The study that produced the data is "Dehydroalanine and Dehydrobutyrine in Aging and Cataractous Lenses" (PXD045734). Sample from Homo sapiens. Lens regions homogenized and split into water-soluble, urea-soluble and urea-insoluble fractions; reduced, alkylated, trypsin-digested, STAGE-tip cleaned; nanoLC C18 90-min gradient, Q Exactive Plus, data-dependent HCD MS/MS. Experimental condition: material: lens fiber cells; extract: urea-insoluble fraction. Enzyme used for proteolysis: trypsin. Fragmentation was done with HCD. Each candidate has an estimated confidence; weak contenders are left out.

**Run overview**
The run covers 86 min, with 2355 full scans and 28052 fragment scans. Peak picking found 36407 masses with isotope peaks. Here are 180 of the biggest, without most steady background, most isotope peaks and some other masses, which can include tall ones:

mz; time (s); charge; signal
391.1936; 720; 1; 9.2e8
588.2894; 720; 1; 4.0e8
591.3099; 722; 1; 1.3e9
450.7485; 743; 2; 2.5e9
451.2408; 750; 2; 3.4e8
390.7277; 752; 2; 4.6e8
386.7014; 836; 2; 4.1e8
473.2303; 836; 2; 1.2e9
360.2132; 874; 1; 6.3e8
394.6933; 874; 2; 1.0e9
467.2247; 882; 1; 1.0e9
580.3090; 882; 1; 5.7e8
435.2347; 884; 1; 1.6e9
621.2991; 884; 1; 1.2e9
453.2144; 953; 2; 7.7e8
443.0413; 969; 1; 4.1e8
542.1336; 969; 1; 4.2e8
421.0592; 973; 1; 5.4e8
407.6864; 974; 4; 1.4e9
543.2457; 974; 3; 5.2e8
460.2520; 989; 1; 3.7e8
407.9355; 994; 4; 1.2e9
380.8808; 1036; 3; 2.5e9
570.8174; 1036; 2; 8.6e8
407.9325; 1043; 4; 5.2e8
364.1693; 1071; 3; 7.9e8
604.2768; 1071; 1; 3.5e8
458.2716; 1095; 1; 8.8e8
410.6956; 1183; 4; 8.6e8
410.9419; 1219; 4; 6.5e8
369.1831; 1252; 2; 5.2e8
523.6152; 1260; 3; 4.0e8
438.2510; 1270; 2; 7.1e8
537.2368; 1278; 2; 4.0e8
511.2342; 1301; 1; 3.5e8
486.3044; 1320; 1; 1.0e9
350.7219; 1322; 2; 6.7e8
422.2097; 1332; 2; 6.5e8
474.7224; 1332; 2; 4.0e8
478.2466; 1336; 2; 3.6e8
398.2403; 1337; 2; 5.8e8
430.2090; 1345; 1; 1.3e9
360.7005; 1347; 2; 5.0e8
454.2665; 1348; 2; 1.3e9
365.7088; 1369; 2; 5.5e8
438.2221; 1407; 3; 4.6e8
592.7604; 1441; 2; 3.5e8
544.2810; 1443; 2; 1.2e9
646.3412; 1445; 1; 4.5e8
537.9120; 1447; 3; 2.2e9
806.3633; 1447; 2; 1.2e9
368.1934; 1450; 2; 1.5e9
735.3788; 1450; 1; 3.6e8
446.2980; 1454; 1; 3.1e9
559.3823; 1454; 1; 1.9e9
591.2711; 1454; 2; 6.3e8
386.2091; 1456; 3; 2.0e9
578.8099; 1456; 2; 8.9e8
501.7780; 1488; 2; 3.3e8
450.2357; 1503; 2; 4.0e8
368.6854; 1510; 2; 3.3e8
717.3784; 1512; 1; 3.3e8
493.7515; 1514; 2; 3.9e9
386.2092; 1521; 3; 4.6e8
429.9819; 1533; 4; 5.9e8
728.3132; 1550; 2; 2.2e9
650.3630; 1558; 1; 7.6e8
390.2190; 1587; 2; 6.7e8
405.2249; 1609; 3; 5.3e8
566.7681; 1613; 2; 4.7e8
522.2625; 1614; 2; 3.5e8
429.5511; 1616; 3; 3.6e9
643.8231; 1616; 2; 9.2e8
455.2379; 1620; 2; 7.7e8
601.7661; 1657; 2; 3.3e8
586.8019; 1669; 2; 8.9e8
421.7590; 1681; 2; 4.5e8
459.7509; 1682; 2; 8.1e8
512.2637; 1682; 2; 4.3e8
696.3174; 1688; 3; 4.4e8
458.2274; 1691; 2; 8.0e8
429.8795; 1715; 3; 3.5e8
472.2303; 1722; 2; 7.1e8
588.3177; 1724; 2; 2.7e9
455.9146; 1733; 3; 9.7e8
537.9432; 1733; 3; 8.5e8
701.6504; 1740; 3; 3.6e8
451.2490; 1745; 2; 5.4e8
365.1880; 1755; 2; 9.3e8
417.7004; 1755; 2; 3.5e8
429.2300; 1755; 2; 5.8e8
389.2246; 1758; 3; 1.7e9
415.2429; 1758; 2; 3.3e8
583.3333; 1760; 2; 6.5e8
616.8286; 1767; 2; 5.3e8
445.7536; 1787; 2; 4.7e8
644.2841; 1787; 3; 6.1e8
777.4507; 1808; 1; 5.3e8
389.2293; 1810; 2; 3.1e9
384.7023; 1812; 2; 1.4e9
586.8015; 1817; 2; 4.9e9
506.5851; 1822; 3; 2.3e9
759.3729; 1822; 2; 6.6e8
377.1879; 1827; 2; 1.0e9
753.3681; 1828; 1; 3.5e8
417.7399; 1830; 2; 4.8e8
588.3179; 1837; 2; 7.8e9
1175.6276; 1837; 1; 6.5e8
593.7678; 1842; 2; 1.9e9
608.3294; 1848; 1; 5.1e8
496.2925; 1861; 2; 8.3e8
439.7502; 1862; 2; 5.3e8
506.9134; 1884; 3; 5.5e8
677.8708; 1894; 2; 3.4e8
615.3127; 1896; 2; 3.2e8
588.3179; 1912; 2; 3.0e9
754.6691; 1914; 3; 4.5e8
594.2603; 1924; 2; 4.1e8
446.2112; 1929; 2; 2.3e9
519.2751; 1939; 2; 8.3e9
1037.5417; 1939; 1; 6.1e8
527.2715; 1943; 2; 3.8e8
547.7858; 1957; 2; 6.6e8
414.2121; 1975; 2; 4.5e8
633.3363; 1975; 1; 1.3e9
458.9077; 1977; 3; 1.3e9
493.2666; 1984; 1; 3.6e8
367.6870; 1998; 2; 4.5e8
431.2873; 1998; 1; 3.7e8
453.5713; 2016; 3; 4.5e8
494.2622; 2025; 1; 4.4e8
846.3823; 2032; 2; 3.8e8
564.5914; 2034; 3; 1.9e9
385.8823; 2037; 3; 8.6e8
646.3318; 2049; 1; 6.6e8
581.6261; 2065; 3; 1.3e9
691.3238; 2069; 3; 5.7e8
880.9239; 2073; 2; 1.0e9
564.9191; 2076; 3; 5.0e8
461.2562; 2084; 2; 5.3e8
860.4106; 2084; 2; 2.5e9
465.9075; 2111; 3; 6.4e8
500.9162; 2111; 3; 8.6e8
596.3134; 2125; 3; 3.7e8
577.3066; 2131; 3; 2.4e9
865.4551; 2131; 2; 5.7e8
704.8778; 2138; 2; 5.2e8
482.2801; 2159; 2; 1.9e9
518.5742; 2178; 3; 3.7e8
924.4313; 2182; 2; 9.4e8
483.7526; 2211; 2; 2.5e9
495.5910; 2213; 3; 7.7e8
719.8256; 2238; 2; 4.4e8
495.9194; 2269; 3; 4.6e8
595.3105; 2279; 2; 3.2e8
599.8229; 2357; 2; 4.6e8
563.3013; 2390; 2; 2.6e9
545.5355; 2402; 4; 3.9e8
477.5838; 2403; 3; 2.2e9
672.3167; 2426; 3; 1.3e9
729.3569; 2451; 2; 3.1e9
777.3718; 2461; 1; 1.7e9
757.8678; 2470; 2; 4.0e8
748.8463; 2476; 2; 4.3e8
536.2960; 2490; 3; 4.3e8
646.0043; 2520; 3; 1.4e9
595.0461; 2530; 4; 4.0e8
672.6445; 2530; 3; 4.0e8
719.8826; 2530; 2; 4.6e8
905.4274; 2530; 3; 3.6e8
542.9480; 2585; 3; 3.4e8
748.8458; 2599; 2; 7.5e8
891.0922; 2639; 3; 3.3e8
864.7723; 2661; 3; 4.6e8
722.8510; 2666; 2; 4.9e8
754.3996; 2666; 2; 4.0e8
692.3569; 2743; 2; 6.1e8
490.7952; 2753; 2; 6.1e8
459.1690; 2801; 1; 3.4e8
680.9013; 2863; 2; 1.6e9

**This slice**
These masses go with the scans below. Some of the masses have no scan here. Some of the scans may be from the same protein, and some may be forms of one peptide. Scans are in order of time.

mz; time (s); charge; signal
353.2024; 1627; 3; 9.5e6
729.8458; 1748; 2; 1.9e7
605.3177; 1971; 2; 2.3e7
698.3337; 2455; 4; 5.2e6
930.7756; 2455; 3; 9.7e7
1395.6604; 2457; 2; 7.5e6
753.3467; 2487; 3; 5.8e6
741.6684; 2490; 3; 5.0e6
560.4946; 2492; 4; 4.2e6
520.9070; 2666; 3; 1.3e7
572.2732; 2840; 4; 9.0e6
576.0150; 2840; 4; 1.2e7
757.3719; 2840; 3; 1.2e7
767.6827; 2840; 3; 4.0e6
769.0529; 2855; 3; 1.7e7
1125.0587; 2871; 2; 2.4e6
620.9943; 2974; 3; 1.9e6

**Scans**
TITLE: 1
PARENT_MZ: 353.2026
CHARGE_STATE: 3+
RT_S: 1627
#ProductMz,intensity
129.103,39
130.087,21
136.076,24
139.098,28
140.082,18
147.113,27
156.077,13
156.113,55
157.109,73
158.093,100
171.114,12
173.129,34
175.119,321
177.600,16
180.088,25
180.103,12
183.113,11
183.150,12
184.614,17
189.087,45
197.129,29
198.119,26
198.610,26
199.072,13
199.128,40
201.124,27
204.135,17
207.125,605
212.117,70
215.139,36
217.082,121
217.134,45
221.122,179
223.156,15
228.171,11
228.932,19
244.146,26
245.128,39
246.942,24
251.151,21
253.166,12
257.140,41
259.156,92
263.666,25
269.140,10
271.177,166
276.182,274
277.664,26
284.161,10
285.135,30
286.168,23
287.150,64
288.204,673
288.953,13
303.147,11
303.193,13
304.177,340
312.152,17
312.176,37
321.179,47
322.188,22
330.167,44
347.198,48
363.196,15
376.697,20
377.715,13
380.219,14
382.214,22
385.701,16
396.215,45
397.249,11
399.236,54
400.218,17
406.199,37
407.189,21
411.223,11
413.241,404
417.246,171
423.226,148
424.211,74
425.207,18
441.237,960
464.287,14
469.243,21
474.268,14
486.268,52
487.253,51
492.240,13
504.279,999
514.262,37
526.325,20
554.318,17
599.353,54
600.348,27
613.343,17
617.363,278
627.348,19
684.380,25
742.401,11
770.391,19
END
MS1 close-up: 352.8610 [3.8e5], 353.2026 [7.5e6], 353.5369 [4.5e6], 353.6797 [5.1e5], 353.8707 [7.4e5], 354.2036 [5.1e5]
Rank 1: RFHLSEIR
Probability correct: 0.99
Annotation: {"157.109": "y1-H2O", "158.093": "y1-NH3", "173.129": "int LS-CO", "175.119": "y1", "183.113": "int LS-H2O", "189.087": "int SE-CO", "199.072": "int SE-H2O", "201.124": "int LS", "212.117": "b3-H2O^2", "217.082": "int SE", "221.122": "b3^2", "223.156": "int HL-CO", "251.151": "int HL", "257.140": "int FH-CO", "271.177": "y2-NH3", "276.182": "a2", "277.664": "b4^2", "285.135": "int FH", "286.168": "b2-H2O", "287.150": "b2-NH3", "288.204": "y2", "304.177": "b2", "312.176": "b5-H2O^2", "321.179": "b5^2", "330.167": "int LSE", "347.198": "precursor-H2O^3", "376.697": "b6-H2O^2", "377.715": "y6^2", "385.701": "b6^2", "399.236": "y3-H2O", "400.218": "y3-NH3", "413.241": "a3", "417.246": "y3", "423.226": "b3-H2O", "424.211": "b3-NH3", "441.237": "b3", "486.268": "y4-H2O", "487.253": "y4-NH3", "504.279": "y4", "526.325": "a4", "554.318": "b4", "599.353": "y5-H2O", "617.363": "y5", "742.401": "a6", "770.391": "b6"}

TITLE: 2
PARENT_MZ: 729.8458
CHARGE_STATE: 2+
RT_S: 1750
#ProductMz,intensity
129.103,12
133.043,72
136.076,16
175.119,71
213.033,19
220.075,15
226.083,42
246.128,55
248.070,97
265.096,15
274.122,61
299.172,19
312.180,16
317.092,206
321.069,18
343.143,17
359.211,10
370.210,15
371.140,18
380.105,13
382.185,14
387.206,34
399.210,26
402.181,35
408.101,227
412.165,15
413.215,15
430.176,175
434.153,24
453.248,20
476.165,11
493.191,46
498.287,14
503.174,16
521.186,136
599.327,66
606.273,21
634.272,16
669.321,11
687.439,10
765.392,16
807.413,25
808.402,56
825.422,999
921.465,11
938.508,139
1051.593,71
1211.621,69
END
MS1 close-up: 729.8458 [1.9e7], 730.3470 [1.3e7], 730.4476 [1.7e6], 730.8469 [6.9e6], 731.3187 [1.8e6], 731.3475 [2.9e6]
Rank 1: SC[+57.0215]C[+57.0215]LIPQ[+0.9840]TVSHR
Probability correct: 0.98
Annotation: {"133.043": "immonium C(cam)", "175.119": "y1", "220.075": "a2", "246.128": "int C[+57.0215]L-CO", "248.070": "b2", "274.122": "int C[+57.0215]L", "312.180": "y2", "321.069": "int C[+57.0215]C[+57.0215]", "380.105": "a3", "382.185": "y3-NH3", "387.206": "int C[+57.0215]LI", "399.210": "y3", "408.101": "b3", "413.215": "y7^2", "434.153": "int C[+57.0215]C[+57.0215]L", "493.191": "a4", "503.174": "b4-H2O", "521.186": "b4", "599.327": "y5", "606.273": "a5", "634.272": "b5", "807.413": "y7-H2O", "808.402": "y7-NH3", "825.422": "y7", "938.508": "y8", "1051.593": "y9", "1211.621": "y10"}

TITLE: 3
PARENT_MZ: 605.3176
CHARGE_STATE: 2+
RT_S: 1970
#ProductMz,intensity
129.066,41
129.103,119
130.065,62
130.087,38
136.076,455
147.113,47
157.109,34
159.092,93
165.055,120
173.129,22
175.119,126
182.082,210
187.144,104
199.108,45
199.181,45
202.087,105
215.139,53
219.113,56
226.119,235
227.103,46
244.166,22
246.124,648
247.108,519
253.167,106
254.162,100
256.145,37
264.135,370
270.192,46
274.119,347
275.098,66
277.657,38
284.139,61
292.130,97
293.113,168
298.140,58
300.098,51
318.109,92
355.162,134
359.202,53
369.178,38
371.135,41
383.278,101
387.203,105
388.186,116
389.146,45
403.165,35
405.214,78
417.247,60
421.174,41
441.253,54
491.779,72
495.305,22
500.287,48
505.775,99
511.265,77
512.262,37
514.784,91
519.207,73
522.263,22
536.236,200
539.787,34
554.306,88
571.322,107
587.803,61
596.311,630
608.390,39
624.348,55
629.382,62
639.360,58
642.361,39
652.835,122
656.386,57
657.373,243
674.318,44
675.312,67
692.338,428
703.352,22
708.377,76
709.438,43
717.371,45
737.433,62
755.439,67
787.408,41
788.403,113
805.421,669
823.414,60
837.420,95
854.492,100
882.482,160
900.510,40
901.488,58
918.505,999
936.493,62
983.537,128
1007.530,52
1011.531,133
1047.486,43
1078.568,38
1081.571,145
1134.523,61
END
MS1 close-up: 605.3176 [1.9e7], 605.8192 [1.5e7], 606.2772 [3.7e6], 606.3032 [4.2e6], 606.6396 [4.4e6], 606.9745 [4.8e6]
Rank 1: QYLLRPQEY
Probability correct: 0.99
Annotation: {"136.076": "immonium Y", "182.082": "y1", "226.119": "int PQ", "254.162": "int RP", "264.135": "a2", "270.192": "int LR", "274.119": "b2-H2O", "292.130": "b2", "293.113": "y2-H2O", "355.162": "int PQE", "383.278": "int LLR", "387.203": "b3-H2O", "388.186": "b3-NH3", "405.214": "b3", "421.174": "y3-H2O", "441.253": "b7-H2O^2", "495.305": "int LRPQ", "500.287": "b4-H2O", "505.775": "b8-H2O^2", "511.265": "int RPQE", "514.784": "b8^2", "519.207": "y4-NH3", "536.236": "y4", "596.311": "precursor-H2O^2", "656.386": "b5-H2O", "657.373": "b5-NH3", "675.312": "y5-NH3", "692.338": "y5", "787.408": "y6-H2O", "788.403": "y6-NH3", "805.421": "y6", "882.482": "b7-NH3", "901.488": "y7-NH3", "918.505": "y7", "1011.531": "b8-NH3", "1081.571": "y8"}

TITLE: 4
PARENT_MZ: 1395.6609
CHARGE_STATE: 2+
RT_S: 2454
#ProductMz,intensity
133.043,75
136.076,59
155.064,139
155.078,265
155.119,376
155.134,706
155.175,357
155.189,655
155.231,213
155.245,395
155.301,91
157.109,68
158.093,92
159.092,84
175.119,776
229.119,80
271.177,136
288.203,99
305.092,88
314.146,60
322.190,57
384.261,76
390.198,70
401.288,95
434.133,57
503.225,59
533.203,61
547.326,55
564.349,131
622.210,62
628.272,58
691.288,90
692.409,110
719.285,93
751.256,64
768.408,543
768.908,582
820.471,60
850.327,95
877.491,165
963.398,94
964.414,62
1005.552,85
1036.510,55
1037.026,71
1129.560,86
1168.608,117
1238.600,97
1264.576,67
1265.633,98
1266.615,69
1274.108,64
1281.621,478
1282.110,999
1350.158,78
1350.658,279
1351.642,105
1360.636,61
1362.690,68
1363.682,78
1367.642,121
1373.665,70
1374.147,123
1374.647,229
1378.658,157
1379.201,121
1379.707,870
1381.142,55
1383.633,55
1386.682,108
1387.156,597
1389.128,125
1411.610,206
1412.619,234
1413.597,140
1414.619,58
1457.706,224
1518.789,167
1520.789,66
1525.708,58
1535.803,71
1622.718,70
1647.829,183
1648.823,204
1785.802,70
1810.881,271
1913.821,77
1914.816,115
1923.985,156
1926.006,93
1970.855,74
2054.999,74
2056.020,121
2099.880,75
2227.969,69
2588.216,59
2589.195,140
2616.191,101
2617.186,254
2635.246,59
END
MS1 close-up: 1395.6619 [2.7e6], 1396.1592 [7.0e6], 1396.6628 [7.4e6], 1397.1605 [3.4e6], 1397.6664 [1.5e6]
Rank 1: VESGC[+57.0215]WMLYERPNYQGQQYLLR
Probability correct: 0.99
Annotation: {"133.043": "immonium C(cam)", "136.076": "immonium Y", "157.109": "y1-H2O", "158.093": "y1-NH3", "159.092": "immonium W", "175.119": "y1", "229.119": "b2", "271.177": "y2-NH3", "288.203": "y2", "305.092": "int SGC[+57.0215]", "314.146": "int QGQ", "384.261": "y3-NH3", "401.288": "y3", "434.133": "int ESGC[+57.0215]", "503.225": "int PNYQ", "533.203": "b5", "547.326": "y4-NH3", "564.349": "y4", "691.288": "a6", "692.409": "y5", "719.285": "b6", "768.408": "y12^2", "768.908": "y12^2 isotope", "820.471": "y6", "850.327": "b7", "877.491": "y7", "963.398": "b8", "1005.552": "y8", "1036.510": "y16^2", "1129.560": "y17^2", "1168.608": "y9", "1265.633": "y10-NH3", "1281.621": "y20^2", "1362.690": "y11-NH3", "1363.682": "y11-NH3 isotope", "1379.707": "y11", "1386.682": "precursor-H2O^2", "1387.156": "precursor-NH3^2", "1411.610": "b11", "1412.619": "b11 isotope", "1518.789": "y12-NH3", "1535.803": "y12", "1622.718": "b13", "1647.829": "y13-NH3", "1648.823": "y13-NH3 isotope", "1785.802": "b14", "1810.881": "y14-NH3", "1913.821": "b15", "1914.816": "b15 isotope", "1923.985": "y15-NH3", "1970.855": "b16", "2054.999": "y16-NH3", "2588.216": "a21", "2616.191": "b21", "2617.186": "b21 isotope"}

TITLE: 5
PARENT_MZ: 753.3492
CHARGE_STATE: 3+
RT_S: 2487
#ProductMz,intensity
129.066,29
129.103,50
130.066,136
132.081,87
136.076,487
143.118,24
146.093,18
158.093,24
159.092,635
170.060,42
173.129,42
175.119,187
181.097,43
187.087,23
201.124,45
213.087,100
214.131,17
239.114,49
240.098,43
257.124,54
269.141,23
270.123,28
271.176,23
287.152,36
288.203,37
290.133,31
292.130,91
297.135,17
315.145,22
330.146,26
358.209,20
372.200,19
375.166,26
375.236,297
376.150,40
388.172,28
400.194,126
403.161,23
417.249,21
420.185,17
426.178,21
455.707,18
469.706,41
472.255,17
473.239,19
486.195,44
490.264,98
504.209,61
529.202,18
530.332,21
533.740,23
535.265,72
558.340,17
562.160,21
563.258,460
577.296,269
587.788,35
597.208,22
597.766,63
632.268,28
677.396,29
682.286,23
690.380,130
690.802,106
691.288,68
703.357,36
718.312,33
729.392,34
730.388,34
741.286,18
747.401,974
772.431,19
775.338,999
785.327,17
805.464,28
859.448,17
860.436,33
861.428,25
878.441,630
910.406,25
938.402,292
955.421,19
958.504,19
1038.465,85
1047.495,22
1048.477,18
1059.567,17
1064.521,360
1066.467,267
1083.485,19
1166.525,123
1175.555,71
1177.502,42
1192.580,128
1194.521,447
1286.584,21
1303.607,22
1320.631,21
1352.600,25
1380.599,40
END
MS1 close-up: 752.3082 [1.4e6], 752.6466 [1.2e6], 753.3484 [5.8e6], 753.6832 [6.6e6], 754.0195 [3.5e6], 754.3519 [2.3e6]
Rank 1: [+57.0215]-RGEYPDYQQWMGLSDSIR
Probability correct: 0.50
Also possible: RGE[+57.0215]YPDYQQWMGLSDSIR, 0.20; anything else, 0.30
Positional isomers that this scan does not fully resolve.
Annotation, taking the likeliest candidate: {"136.076": "immonium Y", "158.093": "y1-NH3", "159.092": "immonium W", "173.129": "int LS-CO", "175.119": "y1", "201.124": "int LS", "213.087": "int PD", "214.131": "b1", "257.124": "int QQ", "271.176": "y2-NH3", "287.152": "int QW-CO", "288.203": "y2", "292.130": "int YQ", "315.145": "int QW", "358.209": "y3-NH3", "372.200": "a3", "375.236": "y3", "376.150": "int YPD", "388.172": "b6^2", "400.194": "b3", "420.185": "int YQQ", "469.706": "b7^2", "472.255": "y4-H2O", "473.239": "y4-NH3", "490.264": "y4", "504.209": "int PDYQ", "535.265": "a4", "563.258": "b4", "577.296": "y5", "587.788": "y10-H2O^2", "597.766": "b9^2", "632.268": "int PDYQQ", "682.286": "b10-NH3^2", "690.380": "y6", "690.802": "b10^2", "729.392": "y7-H2O", "747.401": "y7", "775.338": "b6", "860.436": "y8-H2O", "878.441": "y8", "910.406": "a7", "938.402": "b7", "1038.465": "a8", "1047.495": "y9-NH3", "1064.521": "y9", "1066.467": "b8", "1166.525": "a9", "1175.555": "y10-NH3", "1177.502": "b9-NH3", "1192.580": "y10", "1194.521": "b9", "1303.607": "y11-NH3", "1320.631": "y11", "1352.600": "a10", "1380.599": "b10"}

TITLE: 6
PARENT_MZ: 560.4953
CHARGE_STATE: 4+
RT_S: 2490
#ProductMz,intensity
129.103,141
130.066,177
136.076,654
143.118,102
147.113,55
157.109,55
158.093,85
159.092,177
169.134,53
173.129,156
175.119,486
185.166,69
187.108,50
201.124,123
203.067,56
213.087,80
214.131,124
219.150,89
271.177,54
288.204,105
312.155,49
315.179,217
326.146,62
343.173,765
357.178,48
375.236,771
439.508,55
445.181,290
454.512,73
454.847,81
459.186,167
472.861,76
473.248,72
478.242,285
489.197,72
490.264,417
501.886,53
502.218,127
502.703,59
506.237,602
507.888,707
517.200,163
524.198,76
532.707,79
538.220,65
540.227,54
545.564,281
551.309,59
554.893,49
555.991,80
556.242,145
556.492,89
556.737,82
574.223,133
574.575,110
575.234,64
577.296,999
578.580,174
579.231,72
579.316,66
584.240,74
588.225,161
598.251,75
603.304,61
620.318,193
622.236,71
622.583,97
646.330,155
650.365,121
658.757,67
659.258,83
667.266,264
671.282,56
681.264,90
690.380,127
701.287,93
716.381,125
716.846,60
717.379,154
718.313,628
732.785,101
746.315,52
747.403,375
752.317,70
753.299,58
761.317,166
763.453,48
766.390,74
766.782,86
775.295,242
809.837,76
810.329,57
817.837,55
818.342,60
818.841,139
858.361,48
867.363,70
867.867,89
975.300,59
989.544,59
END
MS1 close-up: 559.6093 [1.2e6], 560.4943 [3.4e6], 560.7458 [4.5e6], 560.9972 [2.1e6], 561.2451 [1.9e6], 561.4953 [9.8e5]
Rank 1: no confident match

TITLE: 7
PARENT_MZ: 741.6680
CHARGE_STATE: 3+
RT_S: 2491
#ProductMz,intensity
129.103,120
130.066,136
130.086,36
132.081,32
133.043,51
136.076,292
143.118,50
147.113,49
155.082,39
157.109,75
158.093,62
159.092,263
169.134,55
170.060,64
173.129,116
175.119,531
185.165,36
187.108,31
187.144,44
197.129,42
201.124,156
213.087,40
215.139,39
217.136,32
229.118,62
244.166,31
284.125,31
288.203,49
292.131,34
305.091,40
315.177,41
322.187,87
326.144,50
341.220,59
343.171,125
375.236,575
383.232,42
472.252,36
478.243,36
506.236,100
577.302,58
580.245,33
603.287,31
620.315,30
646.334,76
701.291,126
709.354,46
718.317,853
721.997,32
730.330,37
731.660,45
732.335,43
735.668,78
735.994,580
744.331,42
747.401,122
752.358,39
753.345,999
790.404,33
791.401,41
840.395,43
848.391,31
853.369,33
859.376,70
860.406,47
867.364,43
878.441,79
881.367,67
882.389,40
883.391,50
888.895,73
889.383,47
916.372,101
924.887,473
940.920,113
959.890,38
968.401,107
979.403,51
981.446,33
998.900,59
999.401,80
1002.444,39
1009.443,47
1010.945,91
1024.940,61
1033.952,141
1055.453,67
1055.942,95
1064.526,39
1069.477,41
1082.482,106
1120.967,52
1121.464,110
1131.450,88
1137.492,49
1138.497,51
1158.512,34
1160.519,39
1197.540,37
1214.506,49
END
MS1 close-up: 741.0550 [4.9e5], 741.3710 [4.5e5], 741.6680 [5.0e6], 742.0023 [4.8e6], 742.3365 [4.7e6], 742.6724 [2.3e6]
Rank 1: unassigned

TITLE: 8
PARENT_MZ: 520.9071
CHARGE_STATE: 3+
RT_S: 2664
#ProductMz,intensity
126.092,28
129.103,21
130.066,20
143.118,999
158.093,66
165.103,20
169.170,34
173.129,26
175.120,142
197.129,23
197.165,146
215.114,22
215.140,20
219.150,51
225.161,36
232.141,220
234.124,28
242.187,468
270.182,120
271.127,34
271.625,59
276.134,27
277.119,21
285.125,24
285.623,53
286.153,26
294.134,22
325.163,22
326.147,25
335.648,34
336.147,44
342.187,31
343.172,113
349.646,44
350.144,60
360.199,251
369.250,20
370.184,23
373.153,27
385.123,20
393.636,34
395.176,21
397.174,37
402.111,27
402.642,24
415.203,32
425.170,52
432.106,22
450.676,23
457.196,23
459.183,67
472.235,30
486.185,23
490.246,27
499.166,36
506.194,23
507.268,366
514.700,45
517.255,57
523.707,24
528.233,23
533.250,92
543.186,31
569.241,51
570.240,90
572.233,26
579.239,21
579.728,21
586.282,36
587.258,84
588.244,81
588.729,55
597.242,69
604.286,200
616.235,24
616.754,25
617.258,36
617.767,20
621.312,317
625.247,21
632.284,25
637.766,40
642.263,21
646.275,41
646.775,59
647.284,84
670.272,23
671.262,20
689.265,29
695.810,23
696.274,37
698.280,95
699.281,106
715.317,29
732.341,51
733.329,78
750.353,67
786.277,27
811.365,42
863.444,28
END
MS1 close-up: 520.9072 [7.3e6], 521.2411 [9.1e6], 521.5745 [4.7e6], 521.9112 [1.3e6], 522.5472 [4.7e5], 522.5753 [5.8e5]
Rank 1: no confident match

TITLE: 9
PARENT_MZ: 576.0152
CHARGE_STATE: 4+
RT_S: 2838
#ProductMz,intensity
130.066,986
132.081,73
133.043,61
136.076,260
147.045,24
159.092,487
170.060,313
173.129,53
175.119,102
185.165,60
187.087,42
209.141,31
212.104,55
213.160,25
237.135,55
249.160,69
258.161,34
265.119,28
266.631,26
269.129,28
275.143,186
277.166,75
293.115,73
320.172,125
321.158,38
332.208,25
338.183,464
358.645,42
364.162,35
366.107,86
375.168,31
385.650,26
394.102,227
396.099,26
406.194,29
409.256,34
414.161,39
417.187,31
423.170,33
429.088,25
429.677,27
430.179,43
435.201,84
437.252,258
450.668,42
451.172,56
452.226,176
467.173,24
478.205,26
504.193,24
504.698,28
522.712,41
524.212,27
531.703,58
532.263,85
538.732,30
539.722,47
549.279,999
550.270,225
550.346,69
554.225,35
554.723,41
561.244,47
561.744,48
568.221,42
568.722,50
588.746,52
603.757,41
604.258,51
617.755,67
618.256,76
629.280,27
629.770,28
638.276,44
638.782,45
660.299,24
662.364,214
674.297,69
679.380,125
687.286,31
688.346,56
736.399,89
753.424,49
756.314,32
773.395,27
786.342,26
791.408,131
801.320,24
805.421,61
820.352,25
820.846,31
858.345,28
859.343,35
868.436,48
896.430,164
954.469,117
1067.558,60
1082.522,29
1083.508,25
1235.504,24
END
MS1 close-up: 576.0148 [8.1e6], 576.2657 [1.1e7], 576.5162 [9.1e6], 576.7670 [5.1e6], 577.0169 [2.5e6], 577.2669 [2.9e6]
Rank 1: no confident match

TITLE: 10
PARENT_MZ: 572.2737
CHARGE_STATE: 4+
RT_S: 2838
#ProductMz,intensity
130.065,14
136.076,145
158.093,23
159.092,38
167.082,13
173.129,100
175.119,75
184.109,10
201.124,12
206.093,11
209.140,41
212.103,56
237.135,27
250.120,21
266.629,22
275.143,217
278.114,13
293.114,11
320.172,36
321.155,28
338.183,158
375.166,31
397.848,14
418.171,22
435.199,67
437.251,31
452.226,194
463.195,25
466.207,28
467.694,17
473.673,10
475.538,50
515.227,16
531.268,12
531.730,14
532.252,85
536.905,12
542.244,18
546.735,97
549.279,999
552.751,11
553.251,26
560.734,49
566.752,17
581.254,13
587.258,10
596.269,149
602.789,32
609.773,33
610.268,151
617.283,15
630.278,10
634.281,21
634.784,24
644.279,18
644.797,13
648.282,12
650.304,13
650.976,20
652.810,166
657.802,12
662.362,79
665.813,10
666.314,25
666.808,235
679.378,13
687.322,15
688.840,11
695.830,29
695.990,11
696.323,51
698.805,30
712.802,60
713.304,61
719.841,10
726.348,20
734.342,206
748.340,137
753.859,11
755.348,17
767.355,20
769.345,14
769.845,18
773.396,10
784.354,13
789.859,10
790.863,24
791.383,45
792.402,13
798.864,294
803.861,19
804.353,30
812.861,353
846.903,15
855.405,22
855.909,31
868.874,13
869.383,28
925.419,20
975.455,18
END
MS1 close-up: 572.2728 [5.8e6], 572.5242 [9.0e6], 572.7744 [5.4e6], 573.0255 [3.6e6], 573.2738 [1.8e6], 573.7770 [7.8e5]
Rank 1: no peptide assigned

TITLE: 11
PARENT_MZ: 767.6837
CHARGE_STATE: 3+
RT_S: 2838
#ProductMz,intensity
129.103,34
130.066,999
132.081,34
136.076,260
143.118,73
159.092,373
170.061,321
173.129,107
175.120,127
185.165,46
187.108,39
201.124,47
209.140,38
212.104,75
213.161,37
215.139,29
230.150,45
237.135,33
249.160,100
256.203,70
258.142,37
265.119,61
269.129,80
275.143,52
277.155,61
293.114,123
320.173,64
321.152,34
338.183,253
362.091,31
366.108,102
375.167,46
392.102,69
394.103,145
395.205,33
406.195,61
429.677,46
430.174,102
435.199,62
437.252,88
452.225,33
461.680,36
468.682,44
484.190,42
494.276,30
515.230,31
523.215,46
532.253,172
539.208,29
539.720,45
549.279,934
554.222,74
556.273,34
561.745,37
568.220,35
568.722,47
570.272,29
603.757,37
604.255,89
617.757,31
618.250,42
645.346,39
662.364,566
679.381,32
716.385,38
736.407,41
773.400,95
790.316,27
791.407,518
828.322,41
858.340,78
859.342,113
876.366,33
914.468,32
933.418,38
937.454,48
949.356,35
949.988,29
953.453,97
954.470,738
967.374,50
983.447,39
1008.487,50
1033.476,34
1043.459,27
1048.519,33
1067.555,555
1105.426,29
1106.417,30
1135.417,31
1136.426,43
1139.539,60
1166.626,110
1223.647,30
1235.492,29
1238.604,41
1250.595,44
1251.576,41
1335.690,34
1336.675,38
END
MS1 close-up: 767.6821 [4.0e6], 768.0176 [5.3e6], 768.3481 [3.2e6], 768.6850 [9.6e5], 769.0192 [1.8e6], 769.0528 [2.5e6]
Rank 1: no peptide assigned

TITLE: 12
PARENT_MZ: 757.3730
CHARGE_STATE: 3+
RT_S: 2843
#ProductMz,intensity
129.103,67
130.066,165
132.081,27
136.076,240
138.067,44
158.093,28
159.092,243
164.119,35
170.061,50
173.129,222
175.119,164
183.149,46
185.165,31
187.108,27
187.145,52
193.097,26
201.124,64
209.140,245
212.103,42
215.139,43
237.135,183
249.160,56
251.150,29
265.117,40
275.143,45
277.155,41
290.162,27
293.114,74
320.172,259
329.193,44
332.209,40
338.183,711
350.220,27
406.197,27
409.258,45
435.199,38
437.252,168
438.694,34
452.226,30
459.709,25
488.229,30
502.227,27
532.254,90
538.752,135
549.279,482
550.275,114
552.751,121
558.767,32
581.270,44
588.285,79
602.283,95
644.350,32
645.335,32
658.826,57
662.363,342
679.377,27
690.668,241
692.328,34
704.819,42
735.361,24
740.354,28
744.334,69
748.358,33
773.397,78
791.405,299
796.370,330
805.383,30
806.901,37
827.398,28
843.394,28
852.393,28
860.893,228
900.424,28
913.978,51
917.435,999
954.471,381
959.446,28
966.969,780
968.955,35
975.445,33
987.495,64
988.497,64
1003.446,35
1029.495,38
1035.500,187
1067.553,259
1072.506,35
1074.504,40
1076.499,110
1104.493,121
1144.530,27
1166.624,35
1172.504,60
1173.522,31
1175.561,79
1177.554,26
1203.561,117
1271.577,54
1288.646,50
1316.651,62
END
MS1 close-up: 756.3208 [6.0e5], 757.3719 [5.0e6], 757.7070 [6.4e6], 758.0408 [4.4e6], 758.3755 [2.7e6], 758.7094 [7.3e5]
Rank 1: unidentified

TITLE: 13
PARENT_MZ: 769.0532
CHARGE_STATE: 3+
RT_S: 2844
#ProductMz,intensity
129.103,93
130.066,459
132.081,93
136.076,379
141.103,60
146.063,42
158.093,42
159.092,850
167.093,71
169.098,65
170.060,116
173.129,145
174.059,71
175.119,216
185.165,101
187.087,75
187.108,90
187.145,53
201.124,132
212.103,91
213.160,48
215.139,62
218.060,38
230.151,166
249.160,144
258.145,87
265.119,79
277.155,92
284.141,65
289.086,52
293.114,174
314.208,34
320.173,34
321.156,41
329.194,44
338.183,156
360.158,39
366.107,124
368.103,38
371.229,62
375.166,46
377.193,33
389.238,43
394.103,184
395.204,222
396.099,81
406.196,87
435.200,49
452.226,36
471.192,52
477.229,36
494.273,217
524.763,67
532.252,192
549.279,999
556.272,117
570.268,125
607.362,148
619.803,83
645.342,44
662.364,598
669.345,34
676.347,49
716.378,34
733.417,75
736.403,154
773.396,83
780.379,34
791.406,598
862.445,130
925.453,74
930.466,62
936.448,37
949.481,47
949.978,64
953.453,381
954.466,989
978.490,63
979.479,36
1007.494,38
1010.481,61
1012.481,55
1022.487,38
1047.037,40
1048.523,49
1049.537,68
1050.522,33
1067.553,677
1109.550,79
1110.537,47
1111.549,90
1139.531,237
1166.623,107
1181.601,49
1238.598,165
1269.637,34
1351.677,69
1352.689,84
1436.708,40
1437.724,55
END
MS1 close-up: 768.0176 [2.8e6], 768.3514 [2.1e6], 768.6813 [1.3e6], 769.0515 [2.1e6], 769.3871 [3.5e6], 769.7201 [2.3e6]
Rank 1: SLH[+57.0215]VLEGC[+57.0215]WVLYELPNYR
Probability correct: 0.65
Also possible: anything else, 0.35
Annotation: {"136.076": "immonium Y", "158.093": "y1-NH3", "159.092": "immonium W", "173.129": "a2", "175.119": "y1", "185.165": "int VL-CO", "201.124": "b2", "212.103": "int PN", "213.160": "int VL", "218.060": "int GC[+57.0215]", "249.160": "int LY-CO", "265.119": "int YE-CO", "277.155": "int LY", "293.114": "int YE", "320.173": "y2-H2O", "321.156": "y2-NH3", "338.183": "y2", "375.166": "int PNY", "377.193": "b3-H2O", "395.204": "b3", "406.196": "int LYE", "435.200": "y3-NH3", "452.226": "y3", "477.229": "b8^2", "494.273": "b4", "532.252": "y4-NH3", "549.279": "y4", "570.268": "b9^2", "607.362": "b5", "619.803": "b10^2", "645.342": "y5-NH3", "662.364": "y5", "676.347": "b11^2", "736.403": "b6", "773.396": "y6-H2O", "791.406": "y6", "925.453": "a8", "953.453": "b8", "954.466": "y7", "1049.537": "y8-H2O", "1050.522": "y8-NH3", "1067.553": "y8", "1139.531": "b9", "1166.623": "y9", "1238.598": "b10", "1351.677": "b11", "1352.689": "b11 isotope"}

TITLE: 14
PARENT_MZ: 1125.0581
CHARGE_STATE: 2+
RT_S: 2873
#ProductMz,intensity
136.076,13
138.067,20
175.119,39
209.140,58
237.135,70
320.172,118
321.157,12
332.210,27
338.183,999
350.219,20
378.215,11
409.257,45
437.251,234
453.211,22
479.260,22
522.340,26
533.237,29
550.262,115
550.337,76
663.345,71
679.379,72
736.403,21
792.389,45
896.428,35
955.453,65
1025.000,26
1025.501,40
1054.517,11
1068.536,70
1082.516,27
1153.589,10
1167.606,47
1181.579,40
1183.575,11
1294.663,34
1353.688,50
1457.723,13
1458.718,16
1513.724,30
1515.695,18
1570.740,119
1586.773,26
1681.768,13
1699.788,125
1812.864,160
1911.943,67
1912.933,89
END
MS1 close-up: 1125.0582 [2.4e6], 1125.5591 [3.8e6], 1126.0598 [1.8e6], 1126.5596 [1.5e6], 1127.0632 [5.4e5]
Rank 1: SLHVLEGC[+57.0215]WVLYELPN[+0.9840]YR
Probability correct: 0.75
Also possible: anything else, 0.25
Annotation: {"136.076": "immonium Y", "175.119": "y1", "209.140": "int HV-CO", "237.135": "int HV", "320.172": "b3-H2O", "321.157": "y2-NH3", "338.183": "b3", "350.219": "int LHV", "409.257": "a4", "437.251": "b4", "453.211": "y3", "479.260": "int HVLE", "522.340": "a5", "533.237": "y4-NH3", "550.262": "y4", "550.337": "b5", "663.345": "y5", "679.379": "b6", "736.403": "b7", "792.389": "y6", "896.428": "b8", "955.453": "y7", "1025.000": "y16^2", "1025.501": "y16^2 isotope", "1054.517": "a9", "1068.536": "y8", "1082.516": "b9", "1153.589": "a10", "1167.606": "y9", "1181.579": "b10", "1294.663": "b11", "1353.688": "y10", "1457.723": "b12", "1458.718": "b12 isotope", "1513.724": "y11", "1570.740": "y12", "1586.773": "b13", "1681.768": "y13-H2O", "1699.788": "y13", "1812.864": "y14", "1911.943": "b16", "1912.933": "b16 isotope"}

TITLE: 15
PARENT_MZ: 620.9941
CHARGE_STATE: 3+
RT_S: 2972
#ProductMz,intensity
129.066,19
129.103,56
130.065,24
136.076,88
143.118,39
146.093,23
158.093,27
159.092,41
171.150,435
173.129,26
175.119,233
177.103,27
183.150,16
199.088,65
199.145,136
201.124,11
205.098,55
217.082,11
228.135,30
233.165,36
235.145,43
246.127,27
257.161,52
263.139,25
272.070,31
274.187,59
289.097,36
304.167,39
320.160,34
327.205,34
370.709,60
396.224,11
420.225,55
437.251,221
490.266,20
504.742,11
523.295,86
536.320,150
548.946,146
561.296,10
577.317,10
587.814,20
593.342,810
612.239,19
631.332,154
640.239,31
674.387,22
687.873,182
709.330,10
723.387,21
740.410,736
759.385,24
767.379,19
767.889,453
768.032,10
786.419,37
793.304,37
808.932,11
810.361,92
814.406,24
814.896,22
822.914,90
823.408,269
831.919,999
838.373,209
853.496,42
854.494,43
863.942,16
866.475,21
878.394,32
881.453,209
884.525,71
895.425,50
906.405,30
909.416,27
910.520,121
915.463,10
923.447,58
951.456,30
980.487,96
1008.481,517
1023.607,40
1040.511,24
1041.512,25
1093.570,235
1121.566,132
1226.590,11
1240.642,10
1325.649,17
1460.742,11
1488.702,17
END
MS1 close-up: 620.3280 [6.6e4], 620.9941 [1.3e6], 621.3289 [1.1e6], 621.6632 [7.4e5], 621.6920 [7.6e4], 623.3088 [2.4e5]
Rank 1: KKSGGFQSMGLSYPVFK
Probability correct: 0.70
Also possible: anything else, 0.30
Annotation: {"129.103": "b2^2", "136.076": "immonium Y", "327.205": "b3-NH3", "370.709": "y6^2", "504.742": "b10^2", "561.296": "b11^2", "723.387": "y6-NH3", "740.410": "y6", "759.385": "y14^2", "853.496": "y7", "854.494": "y7 isotope", "910.520": "y8", "951.456": "b9", "1008.481": "b10", "1121.566": "b11", "1460.742": "y13"}
Probably co-isolated: KEGGLGPLNIPLLADVTR/3 at m/z 621.70, with y1 175.119, y4 490.266, y6 674.387, b9 866.475, y8 884.525

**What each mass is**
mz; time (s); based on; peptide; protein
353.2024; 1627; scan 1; RFHLSEIR; CRYGC
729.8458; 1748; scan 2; SC[+57.0215]C[+57.0215]LIPQ[+0.9840]TVSHR; CRYGC
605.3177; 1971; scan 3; QYLLRPQEY; CRYGC
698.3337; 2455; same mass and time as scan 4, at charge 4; VESGC[+57.0215]WMLYERPNYQGQQYLLR; CRYGC
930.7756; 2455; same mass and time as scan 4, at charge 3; VESGC[+57.0215]WMLYERPNYQGQQYLLR; CRYGC
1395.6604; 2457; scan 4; VESGC[+57.0215]WMLYERPNYQGQQYLLR; CRYGC
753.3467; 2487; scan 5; [+57.0215]-RGEYPDYQQWMGLSDSIR (uncertain); CRYGC (or a close relative), if the peptide is right
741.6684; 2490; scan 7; unknown; -
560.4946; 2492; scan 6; unknown; -
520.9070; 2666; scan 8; unknown; -
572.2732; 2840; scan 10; unknown; -
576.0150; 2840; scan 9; unknown; -
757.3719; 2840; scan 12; unknown; -
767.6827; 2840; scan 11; unknown; -
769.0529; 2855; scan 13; SLH[+57.0215]VLEGC[+57.0215]WVLYELPNYR (uncertain); CRYGC, if the peptide is right
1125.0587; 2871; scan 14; SLHVLEGC[+57.0215]WVLYELPN[+0.9840]YR (uncertain); CRYGC, if the peptide is right
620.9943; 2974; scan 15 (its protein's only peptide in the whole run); KKSGGFQSMGLSYPVFK (uncertain); DDX54, if the peptide is right (rests on one peptide)

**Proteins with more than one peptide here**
- Scans 1, 2, 3 and 4: 4 peptides of Gamma-crystallin C (CRYGC, P07315). These scans cover residues 38-59, 78-89, 115-122 and 143-151 of its 174 residues. Scans 5, 13 and 14 may belong here too.